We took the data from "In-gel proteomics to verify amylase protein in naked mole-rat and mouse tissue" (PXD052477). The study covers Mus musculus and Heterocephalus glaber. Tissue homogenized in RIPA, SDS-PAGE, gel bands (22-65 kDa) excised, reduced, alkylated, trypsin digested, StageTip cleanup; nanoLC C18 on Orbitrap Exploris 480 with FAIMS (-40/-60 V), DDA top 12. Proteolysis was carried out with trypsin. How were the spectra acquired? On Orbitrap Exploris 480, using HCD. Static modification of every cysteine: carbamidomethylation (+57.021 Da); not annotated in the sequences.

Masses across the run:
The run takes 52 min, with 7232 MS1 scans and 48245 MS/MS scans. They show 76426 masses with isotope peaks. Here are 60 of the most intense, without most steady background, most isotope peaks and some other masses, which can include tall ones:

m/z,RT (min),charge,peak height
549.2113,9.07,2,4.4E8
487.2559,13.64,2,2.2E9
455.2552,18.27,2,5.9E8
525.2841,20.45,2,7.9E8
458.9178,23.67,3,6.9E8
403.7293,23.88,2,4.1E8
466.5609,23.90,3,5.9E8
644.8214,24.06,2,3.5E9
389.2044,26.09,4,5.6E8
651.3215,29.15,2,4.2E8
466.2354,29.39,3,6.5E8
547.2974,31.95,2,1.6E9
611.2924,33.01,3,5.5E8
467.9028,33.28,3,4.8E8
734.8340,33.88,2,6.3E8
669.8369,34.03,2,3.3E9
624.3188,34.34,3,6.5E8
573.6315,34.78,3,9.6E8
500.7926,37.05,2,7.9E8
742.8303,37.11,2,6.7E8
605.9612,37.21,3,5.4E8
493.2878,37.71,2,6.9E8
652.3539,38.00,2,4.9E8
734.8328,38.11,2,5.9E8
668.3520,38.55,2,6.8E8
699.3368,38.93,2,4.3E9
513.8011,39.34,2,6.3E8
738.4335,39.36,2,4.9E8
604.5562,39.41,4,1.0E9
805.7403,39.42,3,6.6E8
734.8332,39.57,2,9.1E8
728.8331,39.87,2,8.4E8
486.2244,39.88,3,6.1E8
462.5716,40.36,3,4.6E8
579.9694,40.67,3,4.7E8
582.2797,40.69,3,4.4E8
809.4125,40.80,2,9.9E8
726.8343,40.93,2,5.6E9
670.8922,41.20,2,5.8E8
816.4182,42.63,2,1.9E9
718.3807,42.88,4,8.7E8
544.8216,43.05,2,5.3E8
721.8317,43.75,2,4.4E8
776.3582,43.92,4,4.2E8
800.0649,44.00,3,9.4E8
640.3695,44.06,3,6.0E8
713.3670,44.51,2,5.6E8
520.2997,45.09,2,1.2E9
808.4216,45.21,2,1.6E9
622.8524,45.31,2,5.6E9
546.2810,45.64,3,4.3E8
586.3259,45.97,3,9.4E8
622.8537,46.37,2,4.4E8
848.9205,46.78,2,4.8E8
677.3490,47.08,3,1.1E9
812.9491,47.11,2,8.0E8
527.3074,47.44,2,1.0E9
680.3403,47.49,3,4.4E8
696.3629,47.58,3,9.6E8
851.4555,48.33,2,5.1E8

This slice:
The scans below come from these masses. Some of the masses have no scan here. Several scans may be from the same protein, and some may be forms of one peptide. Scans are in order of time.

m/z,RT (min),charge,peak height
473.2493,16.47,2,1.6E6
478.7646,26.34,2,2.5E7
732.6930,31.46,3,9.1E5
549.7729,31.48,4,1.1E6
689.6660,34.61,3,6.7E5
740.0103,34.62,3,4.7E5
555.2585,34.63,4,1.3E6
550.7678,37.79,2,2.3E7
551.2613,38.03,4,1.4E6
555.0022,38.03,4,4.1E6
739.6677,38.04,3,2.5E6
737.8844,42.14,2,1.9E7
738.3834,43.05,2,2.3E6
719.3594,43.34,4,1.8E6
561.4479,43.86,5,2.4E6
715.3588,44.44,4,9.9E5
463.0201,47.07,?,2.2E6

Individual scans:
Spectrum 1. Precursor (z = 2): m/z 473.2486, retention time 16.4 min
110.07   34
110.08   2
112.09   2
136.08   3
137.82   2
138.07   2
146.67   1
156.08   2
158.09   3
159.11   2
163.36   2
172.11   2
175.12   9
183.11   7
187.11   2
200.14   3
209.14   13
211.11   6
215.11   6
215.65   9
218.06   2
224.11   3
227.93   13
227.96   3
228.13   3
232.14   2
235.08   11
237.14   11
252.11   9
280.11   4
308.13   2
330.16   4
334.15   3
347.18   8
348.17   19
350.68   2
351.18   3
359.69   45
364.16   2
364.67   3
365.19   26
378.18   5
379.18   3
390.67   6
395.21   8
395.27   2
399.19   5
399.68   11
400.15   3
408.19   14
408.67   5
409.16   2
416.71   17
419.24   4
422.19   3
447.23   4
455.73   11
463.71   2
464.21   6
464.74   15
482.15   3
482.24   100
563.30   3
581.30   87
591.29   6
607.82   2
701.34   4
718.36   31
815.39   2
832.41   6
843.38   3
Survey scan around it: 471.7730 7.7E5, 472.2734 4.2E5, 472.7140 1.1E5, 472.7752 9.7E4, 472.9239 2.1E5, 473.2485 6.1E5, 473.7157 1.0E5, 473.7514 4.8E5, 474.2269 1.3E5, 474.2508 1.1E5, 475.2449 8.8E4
Fragment assignments: y1 at 175.12, y2 at 232.14, y3 at 395.21, y4 at 482.24, y5 at 581.30, y6 at 718.36, y6 2+ at 359.69, y7 at 832.41, y7 2+ at 416.71, b2 at 228.13, b3 at 365.19, y1-NH3 at 158.09, y2-NH3 at 215.11, y3-NH3 at 378.18, y5-H2O at 563.30, y6-NH3 at 701.34, y6-H2O 2+ at 350.68, y7-NH3 at 815.39, y7-NH3 2+ at 408.19, b2-NH3 at 211.11, b3-H2O at 347.18, b3-NH3 at 348.17, b4-NH3 at 447.23, a2 at 200.14, precursor-NH3 2+ at 464.74, int VS-CO at 159.11, int VS at 187.11, int HV-CO at 209.14, int NH-CO at 224.11, int HV at 237.14, int NH at 252.11, int SYG at 308.13, int NHV at 351.18, imm(H) at 110.07, imm(R-NH3) at 112.09, imm(Y) at 136.08
Peptide: LNHVSYGR
Confidence: very strong
Also possible: nothing close
Protein: Glutamate dehydrogenase 1, mitochondrial (Glud1, P26443, Mus musculus)

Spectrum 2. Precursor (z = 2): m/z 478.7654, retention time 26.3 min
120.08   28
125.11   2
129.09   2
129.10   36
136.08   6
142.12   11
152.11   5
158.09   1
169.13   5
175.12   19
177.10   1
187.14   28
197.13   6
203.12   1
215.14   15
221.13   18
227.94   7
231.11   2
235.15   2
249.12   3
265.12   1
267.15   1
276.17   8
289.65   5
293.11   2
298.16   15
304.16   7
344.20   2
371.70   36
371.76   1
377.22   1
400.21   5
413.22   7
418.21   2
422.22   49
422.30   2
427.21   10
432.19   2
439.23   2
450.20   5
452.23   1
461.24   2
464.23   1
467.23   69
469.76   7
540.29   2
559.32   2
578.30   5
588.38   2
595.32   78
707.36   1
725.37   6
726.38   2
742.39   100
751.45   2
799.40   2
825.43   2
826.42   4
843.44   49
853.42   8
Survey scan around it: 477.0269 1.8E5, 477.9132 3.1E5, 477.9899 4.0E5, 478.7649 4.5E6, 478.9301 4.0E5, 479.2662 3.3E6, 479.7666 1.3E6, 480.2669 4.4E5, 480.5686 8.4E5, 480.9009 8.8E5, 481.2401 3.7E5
Fragment assignments: y1 at 175.12, y2 at 304.16, y3 at 467.23, y4 at 595.32, y4 2+ at 298.16, y5 at 742.39, y5 2+ at 371.70, y6 at 843.44, y6 2+ at 422.22, b2 at 215.14, y1-NH3 at 158.09, y3-NH3 at 450.20, y4-NH3 at 578.30, y4-NH3 2+ at 289.65, y5-NH3 at 725.37, y6-H2O at 825.43, y6-H2O 2+ at 413.22, b2-H2O at 197.13, b3-H2O at 344.20, a2 at 187.14, precursor-H2O 2+ at 469.76, int TF-CO at 221.13, int TF-H2O at 231.11, int TF at 249.12, int YE-CO at 265.12, int FK at 276.17, int YE at 293.11, int TFK at 377.22, imm(F) at 120.08, imm(Y) at 136.08
Peptide: LTFKYER
Confidence: very strong
Also possible: nothing close
Protein: Glutamate dehydrogenase 1, mitochondrial (Glud1, P26443, Mus musculus)

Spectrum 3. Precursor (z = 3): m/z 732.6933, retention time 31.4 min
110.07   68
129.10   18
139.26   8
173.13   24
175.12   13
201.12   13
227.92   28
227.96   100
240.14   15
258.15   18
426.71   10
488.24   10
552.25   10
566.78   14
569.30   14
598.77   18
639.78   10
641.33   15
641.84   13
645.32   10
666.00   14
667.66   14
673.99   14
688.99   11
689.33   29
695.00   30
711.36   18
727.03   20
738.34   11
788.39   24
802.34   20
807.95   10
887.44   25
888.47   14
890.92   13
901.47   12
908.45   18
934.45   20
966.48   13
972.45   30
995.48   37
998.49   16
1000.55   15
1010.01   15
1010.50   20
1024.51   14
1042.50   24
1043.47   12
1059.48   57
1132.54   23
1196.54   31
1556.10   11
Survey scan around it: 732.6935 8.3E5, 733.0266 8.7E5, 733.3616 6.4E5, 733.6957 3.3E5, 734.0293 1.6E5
Fragment assignments: y1 at 175.12, y6 at 802.34, y8 at 972.45, y9 at 1059.48, y10 at 1196.54, y10 2+ at 598.77, y15 2+ at 890.92, y16 2+ at 934.45, y18 2+ at 998.49, y19 3+ at 695.00, b2 at 201.12, b3 at 258.15, b8 at 788.39, b9 at 901.47, b10 at 1000.55, b11 2+ at 569.30, b13 2+ at 641.33, b3-H2O at 240.14, a2 at 173.13, precursor-NH3 3+ at 727.03, imm(H) at 110.07
Peptide: ISGASEKDIVHSGLAYTM(+31.99)ER
Confidence: strong
Also possible: nothing close
Protein: Glutamate dehydrogenase 1, mitochondrial (Glud1, P26443, Mus musculus)

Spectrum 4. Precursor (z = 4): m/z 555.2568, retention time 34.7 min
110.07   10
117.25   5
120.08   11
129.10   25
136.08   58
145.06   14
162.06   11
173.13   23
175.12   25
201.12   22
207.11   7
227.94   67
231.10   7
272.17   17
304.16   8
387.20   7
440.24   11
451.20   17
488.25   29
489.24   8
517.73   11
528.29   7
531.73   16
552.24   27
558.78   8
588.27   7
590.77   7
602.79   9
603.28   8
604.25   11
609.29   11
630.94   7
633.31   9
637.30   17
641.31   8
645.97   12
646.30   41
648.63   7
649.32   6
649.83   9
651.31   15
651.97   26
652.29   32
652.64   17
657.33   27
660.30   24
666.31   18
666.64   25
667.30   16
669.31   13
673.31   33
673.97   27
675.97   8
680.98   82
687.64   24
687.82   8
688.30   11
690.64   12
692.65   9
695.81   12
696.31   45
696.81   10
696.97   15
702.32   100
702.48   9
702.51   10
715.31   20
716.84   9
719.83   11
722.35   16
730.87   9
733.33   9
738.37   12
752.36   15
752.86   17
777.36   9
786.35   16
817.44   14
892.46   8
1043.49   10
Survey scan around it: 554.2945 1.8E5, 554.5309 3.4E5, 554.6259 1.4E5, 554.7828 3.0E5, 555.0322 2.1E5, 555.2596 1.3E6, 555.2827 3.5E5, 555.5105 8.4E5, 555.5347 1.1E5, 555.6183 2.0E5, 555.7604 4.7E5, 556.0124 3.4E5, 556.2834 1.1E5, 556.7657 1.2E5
Relative to scan 3, this peptide measures about 21.94 Da heavier. Shared peaks include scan 3's b2 and y1. Moved by the same mass, divided by the ion's charge: that scan's y19 3+ to 702.32.
Fragment assignments: y1 at 175.12, y2 at 304.16, y3 at 451.20, y4 at 552.24, y5 at 715.31, y6 at 786.35, y9 at 1043.49, y10 2+ at 590.77, y18 3+ at 673.31, y19 3+ at 702.32, b2 at 201.12, b11 2+ at 588.27, b13 2+ at 660.30, b14 2+ at 716.84, b15 2+ at 752.36, y3-CH4SO at 387.20, y5-CH4SO at 651.31, y6-CH4SO at 722.35, y8-CH4SO at 892.46, y10-CH4SO 2+ at 558.78, a2 at 173.13, imm(H) at 110.07, imm(Y) at 136.08, b15 2+ M+1 at 752.86
Peptide: ISGASEKDIVHSGLAYTM(+15.99)ER, carrying a calcium ion in place of two protons (+37.947 Da) at an undetermined site
Confidence: strong
Also possible: nothing close
Protein: Glutamate dehydrogenase 1, mitochondrial (Glud1, P26443, Mus musculus)

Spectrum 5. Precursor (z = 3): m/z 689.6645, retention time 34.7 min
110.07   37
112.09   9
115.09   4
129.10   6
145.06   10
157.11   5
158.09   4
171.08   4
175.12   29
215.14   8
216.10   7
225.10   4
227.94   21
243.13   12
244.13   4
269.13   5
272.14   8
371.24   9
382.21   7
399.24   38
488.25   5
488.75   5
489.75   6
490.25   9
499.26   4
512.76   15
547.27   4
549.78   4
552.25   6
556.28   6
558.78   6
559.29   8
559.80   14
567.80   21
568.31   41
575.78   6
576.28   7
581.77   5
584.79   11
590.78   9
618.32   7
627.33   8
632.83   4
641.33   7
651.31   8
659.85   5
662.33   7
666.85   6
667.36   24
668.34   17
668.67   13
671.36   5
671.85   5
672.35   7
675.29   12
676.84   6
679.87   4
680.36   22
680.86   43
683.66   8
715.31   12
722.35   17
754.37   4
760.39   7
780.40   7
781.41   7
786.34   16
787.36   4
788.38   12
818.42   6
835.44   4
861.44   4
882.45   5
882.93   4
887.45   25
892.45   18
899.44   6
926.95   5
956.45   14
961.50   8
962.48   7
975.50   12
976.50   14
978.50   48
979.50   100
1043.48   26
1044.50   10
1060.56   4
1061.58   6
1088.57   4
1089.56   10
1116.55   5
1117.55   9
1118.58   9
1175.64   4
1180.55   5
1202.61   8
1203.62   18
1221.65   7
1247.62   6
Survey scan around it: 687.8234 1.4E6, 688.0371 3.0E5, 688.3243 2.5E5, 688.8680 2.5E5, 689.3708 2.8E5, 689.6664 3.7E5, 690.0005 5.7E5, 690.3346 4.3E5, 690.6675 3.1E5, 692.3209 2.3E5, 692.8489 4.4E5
Relative to scan 4, the neutral mass is about 151.03 Da lighter. The two peak together, so the shorter may have broken off the longer in the ion source. Recurring here: scan 4's y1, y4, y5, y6, y9 and y10 2+. Shifted by that mass, divided by the ion's charge: that scan's b11 2+ to 512.76 (b10 2+ here), b13 2+ to 584.79 (b12 2+ here), b14 2+ to 641.33 (b13 2+ here), b15 2+ to 676.84 (b14 2+ here).
Fragment assignments: y1 at 175.12, y4 at 552.25, y5 at 715.31, y6 at 786.34, y7 at 899.44, y8 at 956.45, y9 at 1043.48, y10 at 1180.55, y10 2+ at 590.78, y13 2+ at 754.37, y14 2+ at 818.42, y15 2+ at 882.93, b2 at 145.06, b3 at 216.10, b7 at 675.29, b8 at 788.38, b9 at 887.45, b10 2+ at 512.76, b11 2+ at 556.28, b12 2+ at 584.79, b13 2+ at 641.33, b14 2+ at 676.84, y1-H2O at 157.11, y1-NH3 at 158.09, y4-CH4SO at 488.25, y5-CH4SO at 651.31, y6-CH4SO at 722.35, y7-CH4SO at 835.44, y8-CH4SO at 892.45, y10-CH4SO at 1116.55, y10-CH4SO 2+ at 558.78, y10-H2O 2+ at 581.77, b11-H2O 2+ at 547.27, b12-H2O 2+ at 575.78, b14-NH3 2+ at 668.34, precursor-H2O 3+ at 683.66, imm(H) at 110.07, imm(R-NH3) at 112.09, b12-H2O 2+ M+1 at 576.28
Peptide: SGASEKDIVHSGLAYTM(+15.99)ER
Confidence: very strong
Also possible: nothing close
Protein: Glutamate dehydrogenase 1, mitochondrial (Glud1, P26443, Mus musculus)

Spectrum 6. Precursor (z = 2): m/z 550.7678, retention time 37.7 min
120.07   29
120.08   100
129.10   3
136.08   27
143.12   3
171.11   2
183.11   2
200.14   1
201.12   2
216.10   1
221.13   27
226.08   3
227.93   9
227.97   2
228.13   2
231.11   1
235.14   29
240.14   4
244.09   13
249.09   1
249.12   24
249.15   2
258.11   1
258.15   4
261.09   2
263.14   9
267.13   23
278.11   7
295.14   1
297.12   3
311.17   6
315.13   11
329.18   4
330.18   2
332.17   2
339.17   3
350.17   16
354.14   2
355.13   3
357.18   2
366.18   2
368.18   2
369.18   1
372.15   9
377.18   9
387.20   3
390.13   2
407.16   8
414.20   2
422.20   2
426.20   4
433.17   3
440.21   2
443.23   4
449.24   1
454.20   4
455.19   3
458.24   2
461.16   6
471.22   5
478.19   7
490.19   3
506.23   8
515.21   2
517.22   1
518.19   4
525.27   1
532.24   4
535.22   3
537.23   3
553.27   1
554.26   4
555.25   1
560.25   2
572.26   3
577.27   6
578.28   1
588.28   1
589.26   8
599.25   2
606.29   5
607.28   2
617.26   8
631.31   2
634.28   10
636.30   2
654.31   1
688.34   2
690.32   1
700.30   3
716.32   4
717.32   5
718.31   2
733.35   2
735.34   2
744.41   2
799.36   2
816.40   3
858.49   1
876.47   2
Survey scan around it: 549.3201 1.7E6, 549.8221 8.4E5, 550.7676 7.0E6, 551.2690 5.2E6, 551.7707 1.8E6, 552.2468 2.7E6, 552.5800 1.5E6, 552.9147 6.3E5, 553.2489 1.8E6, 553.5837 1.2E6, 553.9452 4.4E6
Fragment assignments: y1 at 120.07, y2 at 267.13, y3 at 368.18, b2 at 263.14, b3 at 377.18, b4 at 506.23, b5 at 577.27, b6 at 634.28, b7 at 733.35, y2-H2O at 249.12, y3-H2O at 350.17, y4-H2O at 449.24, b6-NH3 at 617.26, b7-NH3 at 716.32, b8-H2O at 816.40, a2 at 235.14, a6 at 606.29, int VT-H2O at 183.11, int VT at 201.12, int NE-CO at 216.10, int NE-H2O at 226.08, int AGV at 228.13, int GVT-H2O at 240.14, int NE at 244.09, int EAG at 258.11, int GVT at 258.15, int YN at 278.11, int NEA-H2O at 297.12, int NEA at 315.13, int AGVT at 329.18, int EAGV at 357.18, int NEAG at 372.15, int YNE at 407.16, imm(F) at 120.08, imm(Y) at 136.08
Peptide: VYNEAGVTFT
Confidence: very strong
Also possible: nothing close
Protein: Glutamate dehydrogenase 1, mitochondrial (Glud1, P26443, Mus musculus)

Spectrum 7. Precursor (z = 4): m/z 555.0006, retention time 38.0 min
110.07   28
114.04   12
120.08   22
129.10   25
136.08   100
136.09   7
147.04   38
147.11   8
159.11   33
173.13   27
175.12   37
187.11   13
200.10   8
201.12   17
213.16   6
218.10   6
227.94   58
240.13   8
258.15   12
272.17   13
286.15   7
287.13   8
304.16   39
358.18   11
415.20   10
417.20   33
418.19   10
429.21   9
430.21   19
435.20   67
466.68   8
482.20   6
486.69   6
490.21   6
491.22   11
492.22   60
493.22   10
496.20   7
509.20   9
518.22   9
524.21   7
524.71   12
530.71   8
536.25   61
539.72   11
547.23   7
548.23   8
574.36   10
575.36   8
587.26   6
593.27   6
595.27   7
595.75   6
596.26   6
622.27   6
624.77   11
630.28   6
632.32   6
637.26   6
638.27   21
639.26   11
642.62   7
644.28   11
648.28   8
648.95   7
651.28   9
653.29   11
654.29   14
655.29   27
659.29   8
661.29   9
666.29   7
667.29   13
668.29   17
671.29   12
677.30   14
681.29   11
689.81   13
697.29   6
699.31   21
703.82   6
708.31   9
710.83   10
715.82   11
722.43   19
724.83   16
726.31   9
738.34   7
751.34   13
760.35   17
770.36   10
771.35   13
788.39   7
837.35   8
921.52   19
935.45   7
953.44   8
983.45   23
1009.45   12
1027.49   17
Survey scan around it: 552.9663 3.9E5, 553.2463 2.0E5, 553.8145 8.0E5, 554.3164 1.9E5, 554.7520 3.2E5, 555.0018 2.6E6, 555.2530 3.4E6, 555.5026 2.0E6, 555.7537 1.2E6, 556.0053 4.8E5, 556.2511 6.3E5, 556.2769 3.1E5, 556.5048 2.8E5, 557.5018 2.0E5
Compared with scan 3, this peptide measures about 20.92 Da heavier. The peaks in common include that scan's b2, b3 and y1.
Fragment assignments: y1 at 175.12, y2 at 304.16, y3 at 435.20, y3 2+ at 218.10, y4 at 536.25, y5 at 699.31, y6 at 770.36, y9 at 1027.49, y11 2+ at 632.32, y16 3+ at 630.28, b2 at 201.12, b3 at 258.15, b11 2+ at 595.75, y2-H2O at 286.15, y2-NH3 at 287.13, y3-H2O at 417.20, y5-H2O at 681.29, b3-H2O at 240.13, b10-H2O 2+ at 518.22, b14-NH3 2+ at 715.82, b15-NH3 2+ at 751.34, a2 at 173.13, imm(H) at 110.07, imm(Y) at 136.08, b11 2+ M+1 at 596.26
Peptide: ISGASEKDIVHSGLAYTMER plus an iron(III) ion in place of three protons (+52.911 Da), site not determined
Confidence: strong
Also possible: nothing close
Protein: Glutamate dehydrogenase 1, mitochondrial (Glud1, P26443, Mus musculus)

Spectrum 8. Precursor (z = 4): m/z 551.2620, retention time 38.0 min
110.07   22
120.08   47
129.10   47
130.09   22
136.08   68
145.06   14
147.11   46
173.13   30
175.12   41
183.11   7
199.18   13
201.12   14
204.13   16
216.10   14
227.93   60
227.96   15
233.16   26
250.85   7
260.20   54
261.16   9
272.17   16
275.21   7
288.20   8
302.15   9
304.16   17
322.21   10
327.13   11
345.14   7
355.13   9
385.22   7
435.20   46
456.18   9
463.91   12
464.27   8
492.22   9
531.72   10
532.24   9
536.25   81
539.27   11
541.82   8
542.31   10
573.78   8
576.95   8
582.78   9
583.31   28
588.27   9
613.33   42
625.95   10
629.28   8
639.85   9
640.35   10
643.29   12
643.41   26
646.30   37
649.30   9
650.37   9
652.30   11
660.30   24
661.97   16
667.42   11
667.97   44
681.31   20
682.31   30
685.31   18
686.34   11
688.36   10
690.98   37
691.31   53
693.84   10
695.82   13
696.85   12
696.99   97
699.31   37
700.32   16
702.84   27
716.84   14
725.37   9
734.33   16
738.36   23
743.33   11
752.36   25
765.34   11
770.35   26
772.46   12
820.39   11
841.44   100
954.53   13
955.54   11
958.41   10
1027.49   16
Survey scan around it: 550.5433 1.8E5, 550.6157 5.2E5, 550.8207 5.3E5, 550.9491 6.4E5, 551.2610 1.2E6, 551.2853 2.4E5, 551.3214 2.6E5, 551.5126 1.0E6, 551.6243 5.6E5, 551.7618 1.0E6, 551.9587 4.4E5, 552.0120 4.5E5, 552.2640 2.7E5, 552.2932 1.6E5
Relative to scan 4, the neutral mass is about 15.98 Da lighter. Shared peaks include scan 4's b2, b11 2+, b13 2+, b14 2+, b15 2+, y1 and y2. Moved by the same mass, divided by the ion's charge: scan 4's y6 to 770.35, y9 to 1027.49, y10 2+ to 582.78, y18 3+ to 667.97, y19 3+ to 696.99.
Fragment assignments: y1 at 175.12, y2 at 304.16, y3 at 435.20, y4 at 536.25, y5 at 699.31, y6 at 770.35, y9 at 1027.49, y10 2+ at 582.78, y13 2+ at 765.34, y18 3+ at 667.97, y19 3+ at 696.99, b2 at 201.12, b11 2+ at 588.27, b13 2+ at 660.30, b14 2+ at 716.84, b15 2+ at 752.36, y5-H2O at 681.31, y10-H2O 2+ at 573.78, y14-H2O 2+ at 820.39, b2-H2O at 183.11, a2 at 173.13, int SGA at 216.10, imm(H) at 110.07, imm(Y) at 136.08
Peptide: ISGASEKDIVHSGLAYTMER with a calcium ion in place of two protons (+37.947 Da); the site is not settled
Confidence: strong
Also possible: nothing close
Protein: Glutamate dehydrogenase 1, mitochondrial (Glud1, P26443, Mus musculus)

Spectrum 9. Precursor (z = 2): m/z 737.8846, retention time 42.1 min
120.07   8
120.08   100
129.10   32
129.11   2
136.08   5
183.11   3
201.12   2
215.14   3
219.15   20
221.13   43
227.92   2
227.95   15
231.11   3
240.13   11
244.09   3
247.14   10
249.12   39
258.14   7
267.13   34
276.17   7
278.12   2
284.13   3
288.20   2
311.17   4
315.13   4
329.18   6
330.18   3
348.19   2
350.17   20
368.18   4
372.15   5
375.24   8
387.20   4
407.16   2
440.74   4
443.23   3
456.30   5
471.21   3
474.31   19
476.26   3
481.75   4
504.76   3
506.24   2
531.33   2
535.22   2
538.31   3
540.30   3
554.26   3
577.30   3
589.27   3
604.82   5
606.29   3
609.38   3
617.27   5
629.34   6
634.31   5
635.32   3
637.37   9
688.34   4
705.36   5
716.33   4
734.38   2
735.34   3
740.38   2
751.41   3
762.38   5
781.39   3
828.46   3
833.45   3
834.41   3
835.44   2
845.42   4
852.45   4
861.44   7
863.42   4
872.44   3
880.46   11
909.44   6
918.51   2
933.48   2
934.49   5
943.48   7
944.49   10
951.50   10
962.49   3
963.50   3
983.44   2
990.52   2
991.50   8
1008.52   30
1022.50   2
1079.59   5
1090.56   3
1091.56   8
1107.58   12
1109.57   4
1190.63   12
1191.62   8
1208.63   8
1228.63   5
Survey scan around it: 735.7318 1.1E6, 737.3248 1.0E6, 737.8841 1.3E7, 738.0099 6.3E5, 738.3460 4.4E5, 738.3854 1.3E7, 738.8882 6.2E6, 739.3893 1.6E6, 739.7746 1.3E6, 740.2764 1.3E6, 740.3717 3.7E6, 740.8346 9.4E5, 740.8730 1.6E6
Compared with scan 6, the neutral mass is about 374.23 Da heavier. The peaks in common include that scan's y1, y2 and y3. Shifted by that mass: that scan's b2 to 637.37 (b5 here), b3 to 751.41 (b6 here), b4 to 880.46 (b7 here), b5 to 951.50 (b8 here), b6 to 1008.52 (b9 here).
Fragment assignments: y1 at 120.07, y2 at 267.13, y3 at 368.18, y11 at 1228.63, y12 2+ at 688.34, b2 at 247.14, b3 at 375.24, b4 at 474.31, b5 at 637.37, b6 at 751.41, b7 at 880.46, b7 2+ at 440.74, b8 at 951.50, b8 2+ at 476.26, b9 at 1008.52, b9 2+ at 504.76, b10 at 1107.58, b11 at 1208.63, b11 2+ at 604.82, y2-H2O at 249.12, y3-H2O at 350.17, y6-H2O at 577.30, y9-H2O at 983.44, b4-H2O at 456.30, b6-NH3 at 734.38, b7-NH3 at 863.42, b8-H2O at 933.48, b9-H2O at 990.52, b9-NH3 at 991.50, b10-NH3 at 1090.56, b11-H2O at 1190.63, b11-NH3 at 1191.62, a2 at 219.15, a5 at 609.38, a10 at 1079.59, int VT-H2O at 183.11, int VT at 201.12, int GVT-H2O at 240.13, int NE at 244.09, int GVT at 258.14, int FK at 276.17, int YN at 278.12, int NEA at 315.13, int AGVT at 329.18, int VTF-H2O at 330.18, int VTF at 348.19, int NEAG at 372.15, int YNE at 407.16, int FKVY at 538.31, imm(F) at 120.08, imm(Y) at 136.08
Peptide: VFKVYNEAGVTFT
Confidence: very strong
Also possible: nothing close
Protein: Glutamate dehydrogenase 1, mitochondrial (Glud1, P26443, Mus musculus)

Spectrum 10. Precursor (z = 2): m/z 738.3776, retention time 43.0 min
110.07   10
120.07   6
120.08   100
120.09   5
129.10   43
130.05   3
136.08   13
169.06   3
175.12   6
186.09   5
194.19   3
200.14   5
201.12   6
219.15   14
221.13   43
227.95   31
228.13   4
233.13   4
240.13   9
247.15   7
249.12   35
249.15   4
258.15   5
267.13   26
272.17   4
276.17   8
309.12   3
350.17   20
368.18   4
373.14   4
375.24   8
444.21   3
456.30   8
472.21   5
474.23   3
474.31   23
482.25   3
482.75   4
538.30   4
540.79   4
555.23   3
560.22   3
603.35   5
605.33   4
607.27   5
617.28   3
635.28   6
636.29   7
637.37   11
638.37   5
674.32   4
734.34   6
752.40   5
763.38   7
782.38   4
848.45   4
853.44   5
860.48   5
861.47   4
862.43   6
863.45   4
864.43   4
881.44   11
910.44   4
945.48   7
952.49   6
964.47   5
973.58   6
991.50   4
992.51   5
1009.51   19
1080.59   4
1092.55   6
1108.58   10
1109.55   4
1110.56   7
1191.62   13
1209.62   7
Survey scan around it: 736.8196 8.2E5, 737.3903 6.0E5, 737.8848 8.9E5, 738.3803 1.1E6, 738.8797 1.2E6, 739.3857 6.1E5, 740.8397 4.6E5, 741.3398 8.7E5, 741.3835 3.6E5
Compared with scan 9, the neutral mass is about 0.99 Da heavier. Recurring here: that scan's b2, b3, b4, b5, y1, y2 and y3. Shifted by that mass: that scan's b6 to 752.40, b7 to 881.44, b8 to 952.49, b9 to 1009.51, b10 to 1108.58.
Fragment assignments: y1 at 120.07, y2 at 267.13, y3 at 368.18, b2 at 247.15, b3 at 375.24, b4 at 474.31, b5 at 637.37, b6 at 752.40, b7 at 881.44, b8 at 952.49, b9 at 1009.51, b10 at 1108.58, b11 at 1209.62, y2-H2O at 249.12, y3-H2O at 350.17, b4-H2O at 456.30, b7-NH3 at 864.43, b9-H2O at 991.50, b11-H2O at 1191.62, a2 at 219.15, int VT at 201.12, int AGV at 228.13, int GVT-H2O at 240.13, int GVT at 258.15, int FK at 276.17, int N(+0.98)EAG at 373.14, int FKVY at 538.30, imm(F) at 120.08, imm(Y) at 136.08
Peptide: VFKVYN(+0.98)EAGVTFT
Confidence: very strong
Also possible: nothing close
Protein: Glutamate dehydrogenase 1, mitochondrial (Glud1, P26443, Mus musculus)

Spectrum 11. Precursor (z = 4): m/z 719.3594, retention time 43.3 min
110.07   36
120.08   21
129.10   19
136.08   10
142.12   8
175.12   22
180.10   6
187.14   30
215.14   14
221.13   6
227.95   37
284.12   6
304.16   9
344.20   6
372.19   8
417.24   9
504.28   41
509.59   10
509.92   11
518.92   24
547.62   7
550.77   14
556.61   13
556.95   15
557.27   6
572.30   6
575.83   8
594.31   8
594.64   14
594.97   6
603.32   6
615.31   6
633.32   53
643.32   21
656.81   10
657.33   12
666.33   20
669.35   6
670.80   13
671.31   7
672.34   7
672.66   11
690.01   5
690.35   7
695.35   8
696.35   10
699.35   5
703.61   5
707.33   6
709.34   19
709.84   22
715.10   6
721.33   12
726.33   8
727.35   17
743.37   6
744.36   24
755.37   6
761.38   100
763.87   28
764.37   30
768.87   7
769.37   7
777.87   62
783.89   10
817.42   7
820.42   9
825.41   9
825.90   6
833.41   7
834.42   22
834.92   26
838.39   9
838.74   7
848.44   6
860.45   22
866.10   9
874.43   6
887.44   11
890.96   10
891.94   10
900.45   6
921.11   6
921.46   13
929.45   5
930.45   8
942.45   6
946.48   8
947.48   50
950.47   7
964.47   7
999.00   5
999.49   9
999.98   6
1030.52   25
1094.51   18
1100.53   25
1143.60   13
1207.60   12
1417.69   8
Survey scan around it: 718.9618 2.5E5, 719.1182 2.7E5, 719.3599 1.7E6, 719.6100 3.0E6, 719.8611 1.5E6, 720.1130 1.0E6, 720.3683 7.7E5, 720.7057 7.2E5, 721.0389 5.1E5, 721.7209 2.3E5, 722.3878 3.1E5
Relative to scan 2, this peptide measures about 1917.89 Da heavier. Shared peaks include that scan's b2, y1 and y2.
Fragment assignments: y1 at 175.12, y2 at 304.16, y3 at 417.24, y4 at 504.28, y5 at 633.32, y6 at 761.38, y7 at 860.45, y8 at 947.48, y9 at 1094.51, y10 at 1207.60, y20 3+ at 838.39, y21 3+ at 887.44, y22 3+ at 921.11, b2 at 215.14, b11 at 1417.69, b11 2+ at 709.34, b12 2+ at 777.87, b12 3+ at 518.92, b13 2+ at 834.42, b13 3+ at 556.61, b14 2+ at 890.96, b14 3+ at 594.31, b15 2+ at 964.47, b15 3+ at 643.32, b16 3+ at 672.34, y5-H2O at 615.31, y6-H2O at 743.37, y6-NH3 at 744.36, y6-H2O 2+ at 372.19, y8-H2O at 929.45, y8-NH3 at 930.45, y9-CH4SO at 1030.52, y10-CH4SO at 1143.60, b3-H2O at 344.20, b12-H2O 2+ at 768.87, b12-NH3 2+ at 769.37, b13-H2O 2+ at 825.41, b13-NH3 2+ at 825.90, b16-NH3 2+ at 999.49, a2 at 187.14, precursor-NH3 4+ at 715.10, imm(H) at 110.07, imm(F) at 120.08, imm(Y) at 136.08, b13 3+ M+1 at 556.95, b14 3+ M+1 at 594.64, b11 2+ M+1 at 709.84, b13 2+ M+1 at 834.92, y22 3+ M+1 at 921.46
Peptide: LTFKYERDSNYHLLM(+15.99)SVQESLER
Confidence: very strong
Also possible: nothing close
Protein: Glutamate dehydrogenase 1, mitochondrial (Glud1, P26443, Mus musculus)

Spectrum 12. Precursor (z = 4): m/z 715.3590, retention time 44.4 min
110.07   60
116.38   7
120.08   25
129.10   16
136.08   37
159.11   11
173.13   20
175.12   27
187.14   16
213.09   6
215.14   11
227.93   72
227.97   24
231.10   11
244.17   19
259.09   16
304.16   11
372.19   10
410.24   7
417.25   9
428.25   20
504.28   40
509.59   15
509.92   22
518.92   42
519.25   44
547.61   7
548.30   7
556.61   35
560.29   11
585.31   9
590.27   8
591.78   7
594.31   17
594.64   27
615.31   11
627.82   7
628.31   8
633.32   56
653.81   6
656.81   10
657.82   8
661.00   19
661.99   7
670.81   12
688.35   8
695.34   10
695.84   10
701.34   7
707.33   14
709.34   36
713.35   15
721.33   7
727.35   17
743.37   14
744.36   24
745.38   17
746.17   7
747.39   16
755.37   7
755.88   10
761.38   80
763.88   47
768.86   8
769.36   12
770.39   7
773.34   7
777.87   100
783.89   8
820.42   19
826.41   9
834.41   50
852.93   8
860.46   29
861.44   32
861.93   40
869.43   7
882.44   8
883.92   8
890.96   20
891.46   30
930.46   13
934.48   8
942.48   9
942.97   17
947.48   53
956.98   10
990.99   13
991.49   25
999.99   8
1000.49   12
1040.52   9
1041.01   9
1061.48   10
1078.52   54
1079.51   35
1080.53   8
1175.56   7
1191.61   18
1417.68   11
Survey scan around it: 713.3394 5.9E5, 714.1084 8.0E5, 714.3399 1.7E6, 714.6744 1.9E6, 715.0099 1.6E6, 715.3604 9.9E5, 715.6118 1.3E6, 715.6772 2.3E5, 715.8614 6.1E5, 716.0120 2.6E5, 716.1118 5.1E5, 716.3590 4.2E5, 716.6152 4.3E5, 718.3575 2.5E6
Compared with scan 11, the neutral mass is about 16.00 Da lighter. The peaks in common include scan 11's y1, y2, y3, y4, y5, y6, y7 and y8. Moved by the same mass: scan 11's y9 to 1078.52, y10 to 1191.61.
Fragment assignments: y1 at 175.12, y2 at 304.16, y3 at 417.25, y4 at 504.28, y5 at 633.32, y6 at 761.38, y7 at 860.46, y8 at 947.48, y9 at 1078.52, y10 at 1191.61, b2 at 215.14, b10 2+ at 627.82, b11 at 1417.68, b11 2+ at 709.34, b12 2+ at 777.87, b12 3+ at 518.92, b13 2+ at 834.41, b13 3+ at 556.61, b14 2+ at 890.96, b14 3+ at 594.31, b16 2+ at 999.99, y5-H2O at 615.31, y6-H2O at 743.37, y6-NH3 at 744.36, y6-H2O 2+ at 372.19, y8-NH3 at 930.46, b12-H2O 2+ at 768.86, b12-NH3 2+ at 769.36, b14-NH3 2+ at 882.44, b16-H2O 2+ at 990.99, b16-NH3 2+ at 991.49, b17-H2O 2+ at 1040.52, b17-NH3 2+ at 1041.01, a2 at 187.14, imm(H) at 110.07, imm(F) at 120.08, imm(Y) at 136.08, b12 3+ M+1 at 519.25, b14 3+ M+1 at 594.64, b10 2+ M+1 at 628.31, b14 2+ M+1 at 891.46, b16 2+ M+1 at 1000.49
Peptide: LTFKYERDSNYHLLMSVQESLER
Confidence: very strong
Also possible: nothing close
Protein: Glutamate dehydrogenase 1, mitochondrial (Glud1, P26443, Mus musculus)

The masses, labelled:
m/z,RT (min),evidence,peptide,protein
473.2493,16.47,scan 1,LNHVSYGR,Glud1
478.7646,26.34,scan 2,LTFKYER,Glud1
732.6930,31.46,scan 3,ISGASEKDIVHSGLAYTM(+31.99)ER,Glud1
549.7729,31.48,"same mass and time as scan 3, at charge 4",ISGASEKDIVHSGLAYTM(+31.99)ER,Glud1
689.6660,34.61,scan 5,SGASEKDIVHSGLAYTM(+15.99)ER,Glud1
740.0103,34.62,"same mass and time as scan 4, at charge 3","ISGASEKDIVHSGLAYTM(+15.99)ER plus a calcium ion in place of two protons (+37.947 Da), site not determined",Glud1
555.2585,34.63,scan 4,ISGASEKDIVHSGLAYTM(+15.99)ER with a calcium ion in place of two protons (+37.947 Da); the site is not settled,Glud1
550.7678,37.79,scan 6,VYNEAGVTFT,Glud1
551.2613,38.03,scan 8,ISGASEKDIVHSGLAYTMER with a calcium ion in place of two protons (+37.947 Da) (unlocalised),Glud1
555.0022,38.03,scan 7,"ISGASEKDIVHSGLAYTMER, carrying an iron(III) ion in place of three protons (+52.911 Da) at an undetermined site",Glud1
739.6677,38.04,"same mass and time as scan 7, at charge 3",ISGASEKDIVHSGLAYTMER + an iron(III) ion in place of three protons (+52.911 Da) (site open),Glud1
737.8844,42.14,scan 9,VFKVYNEAGVTFT,Glud1
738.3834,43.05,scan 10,VFKVYN(+0.98)EAGVTFT,Glud1
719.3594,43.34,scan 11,LTFKYERDSNYHLLM(+15.99)SVQESLER,Glud1
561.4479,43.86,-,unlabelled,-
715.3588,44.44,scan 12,LTFKYERDSNYHLLMSVQESLER,Glud1
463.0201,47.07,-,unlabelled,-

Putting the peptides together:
- Scans 1, 2, 3, 4, 5, 6, 7, 8, 9, 10, 11 and 12: 7 peptides of Glutamate dehydrogenase 1, mitochondrial (Glud1, P26443, Mus musculus). These scans cover residues 446-476, 497-516 and 546-558 of its 558 residues.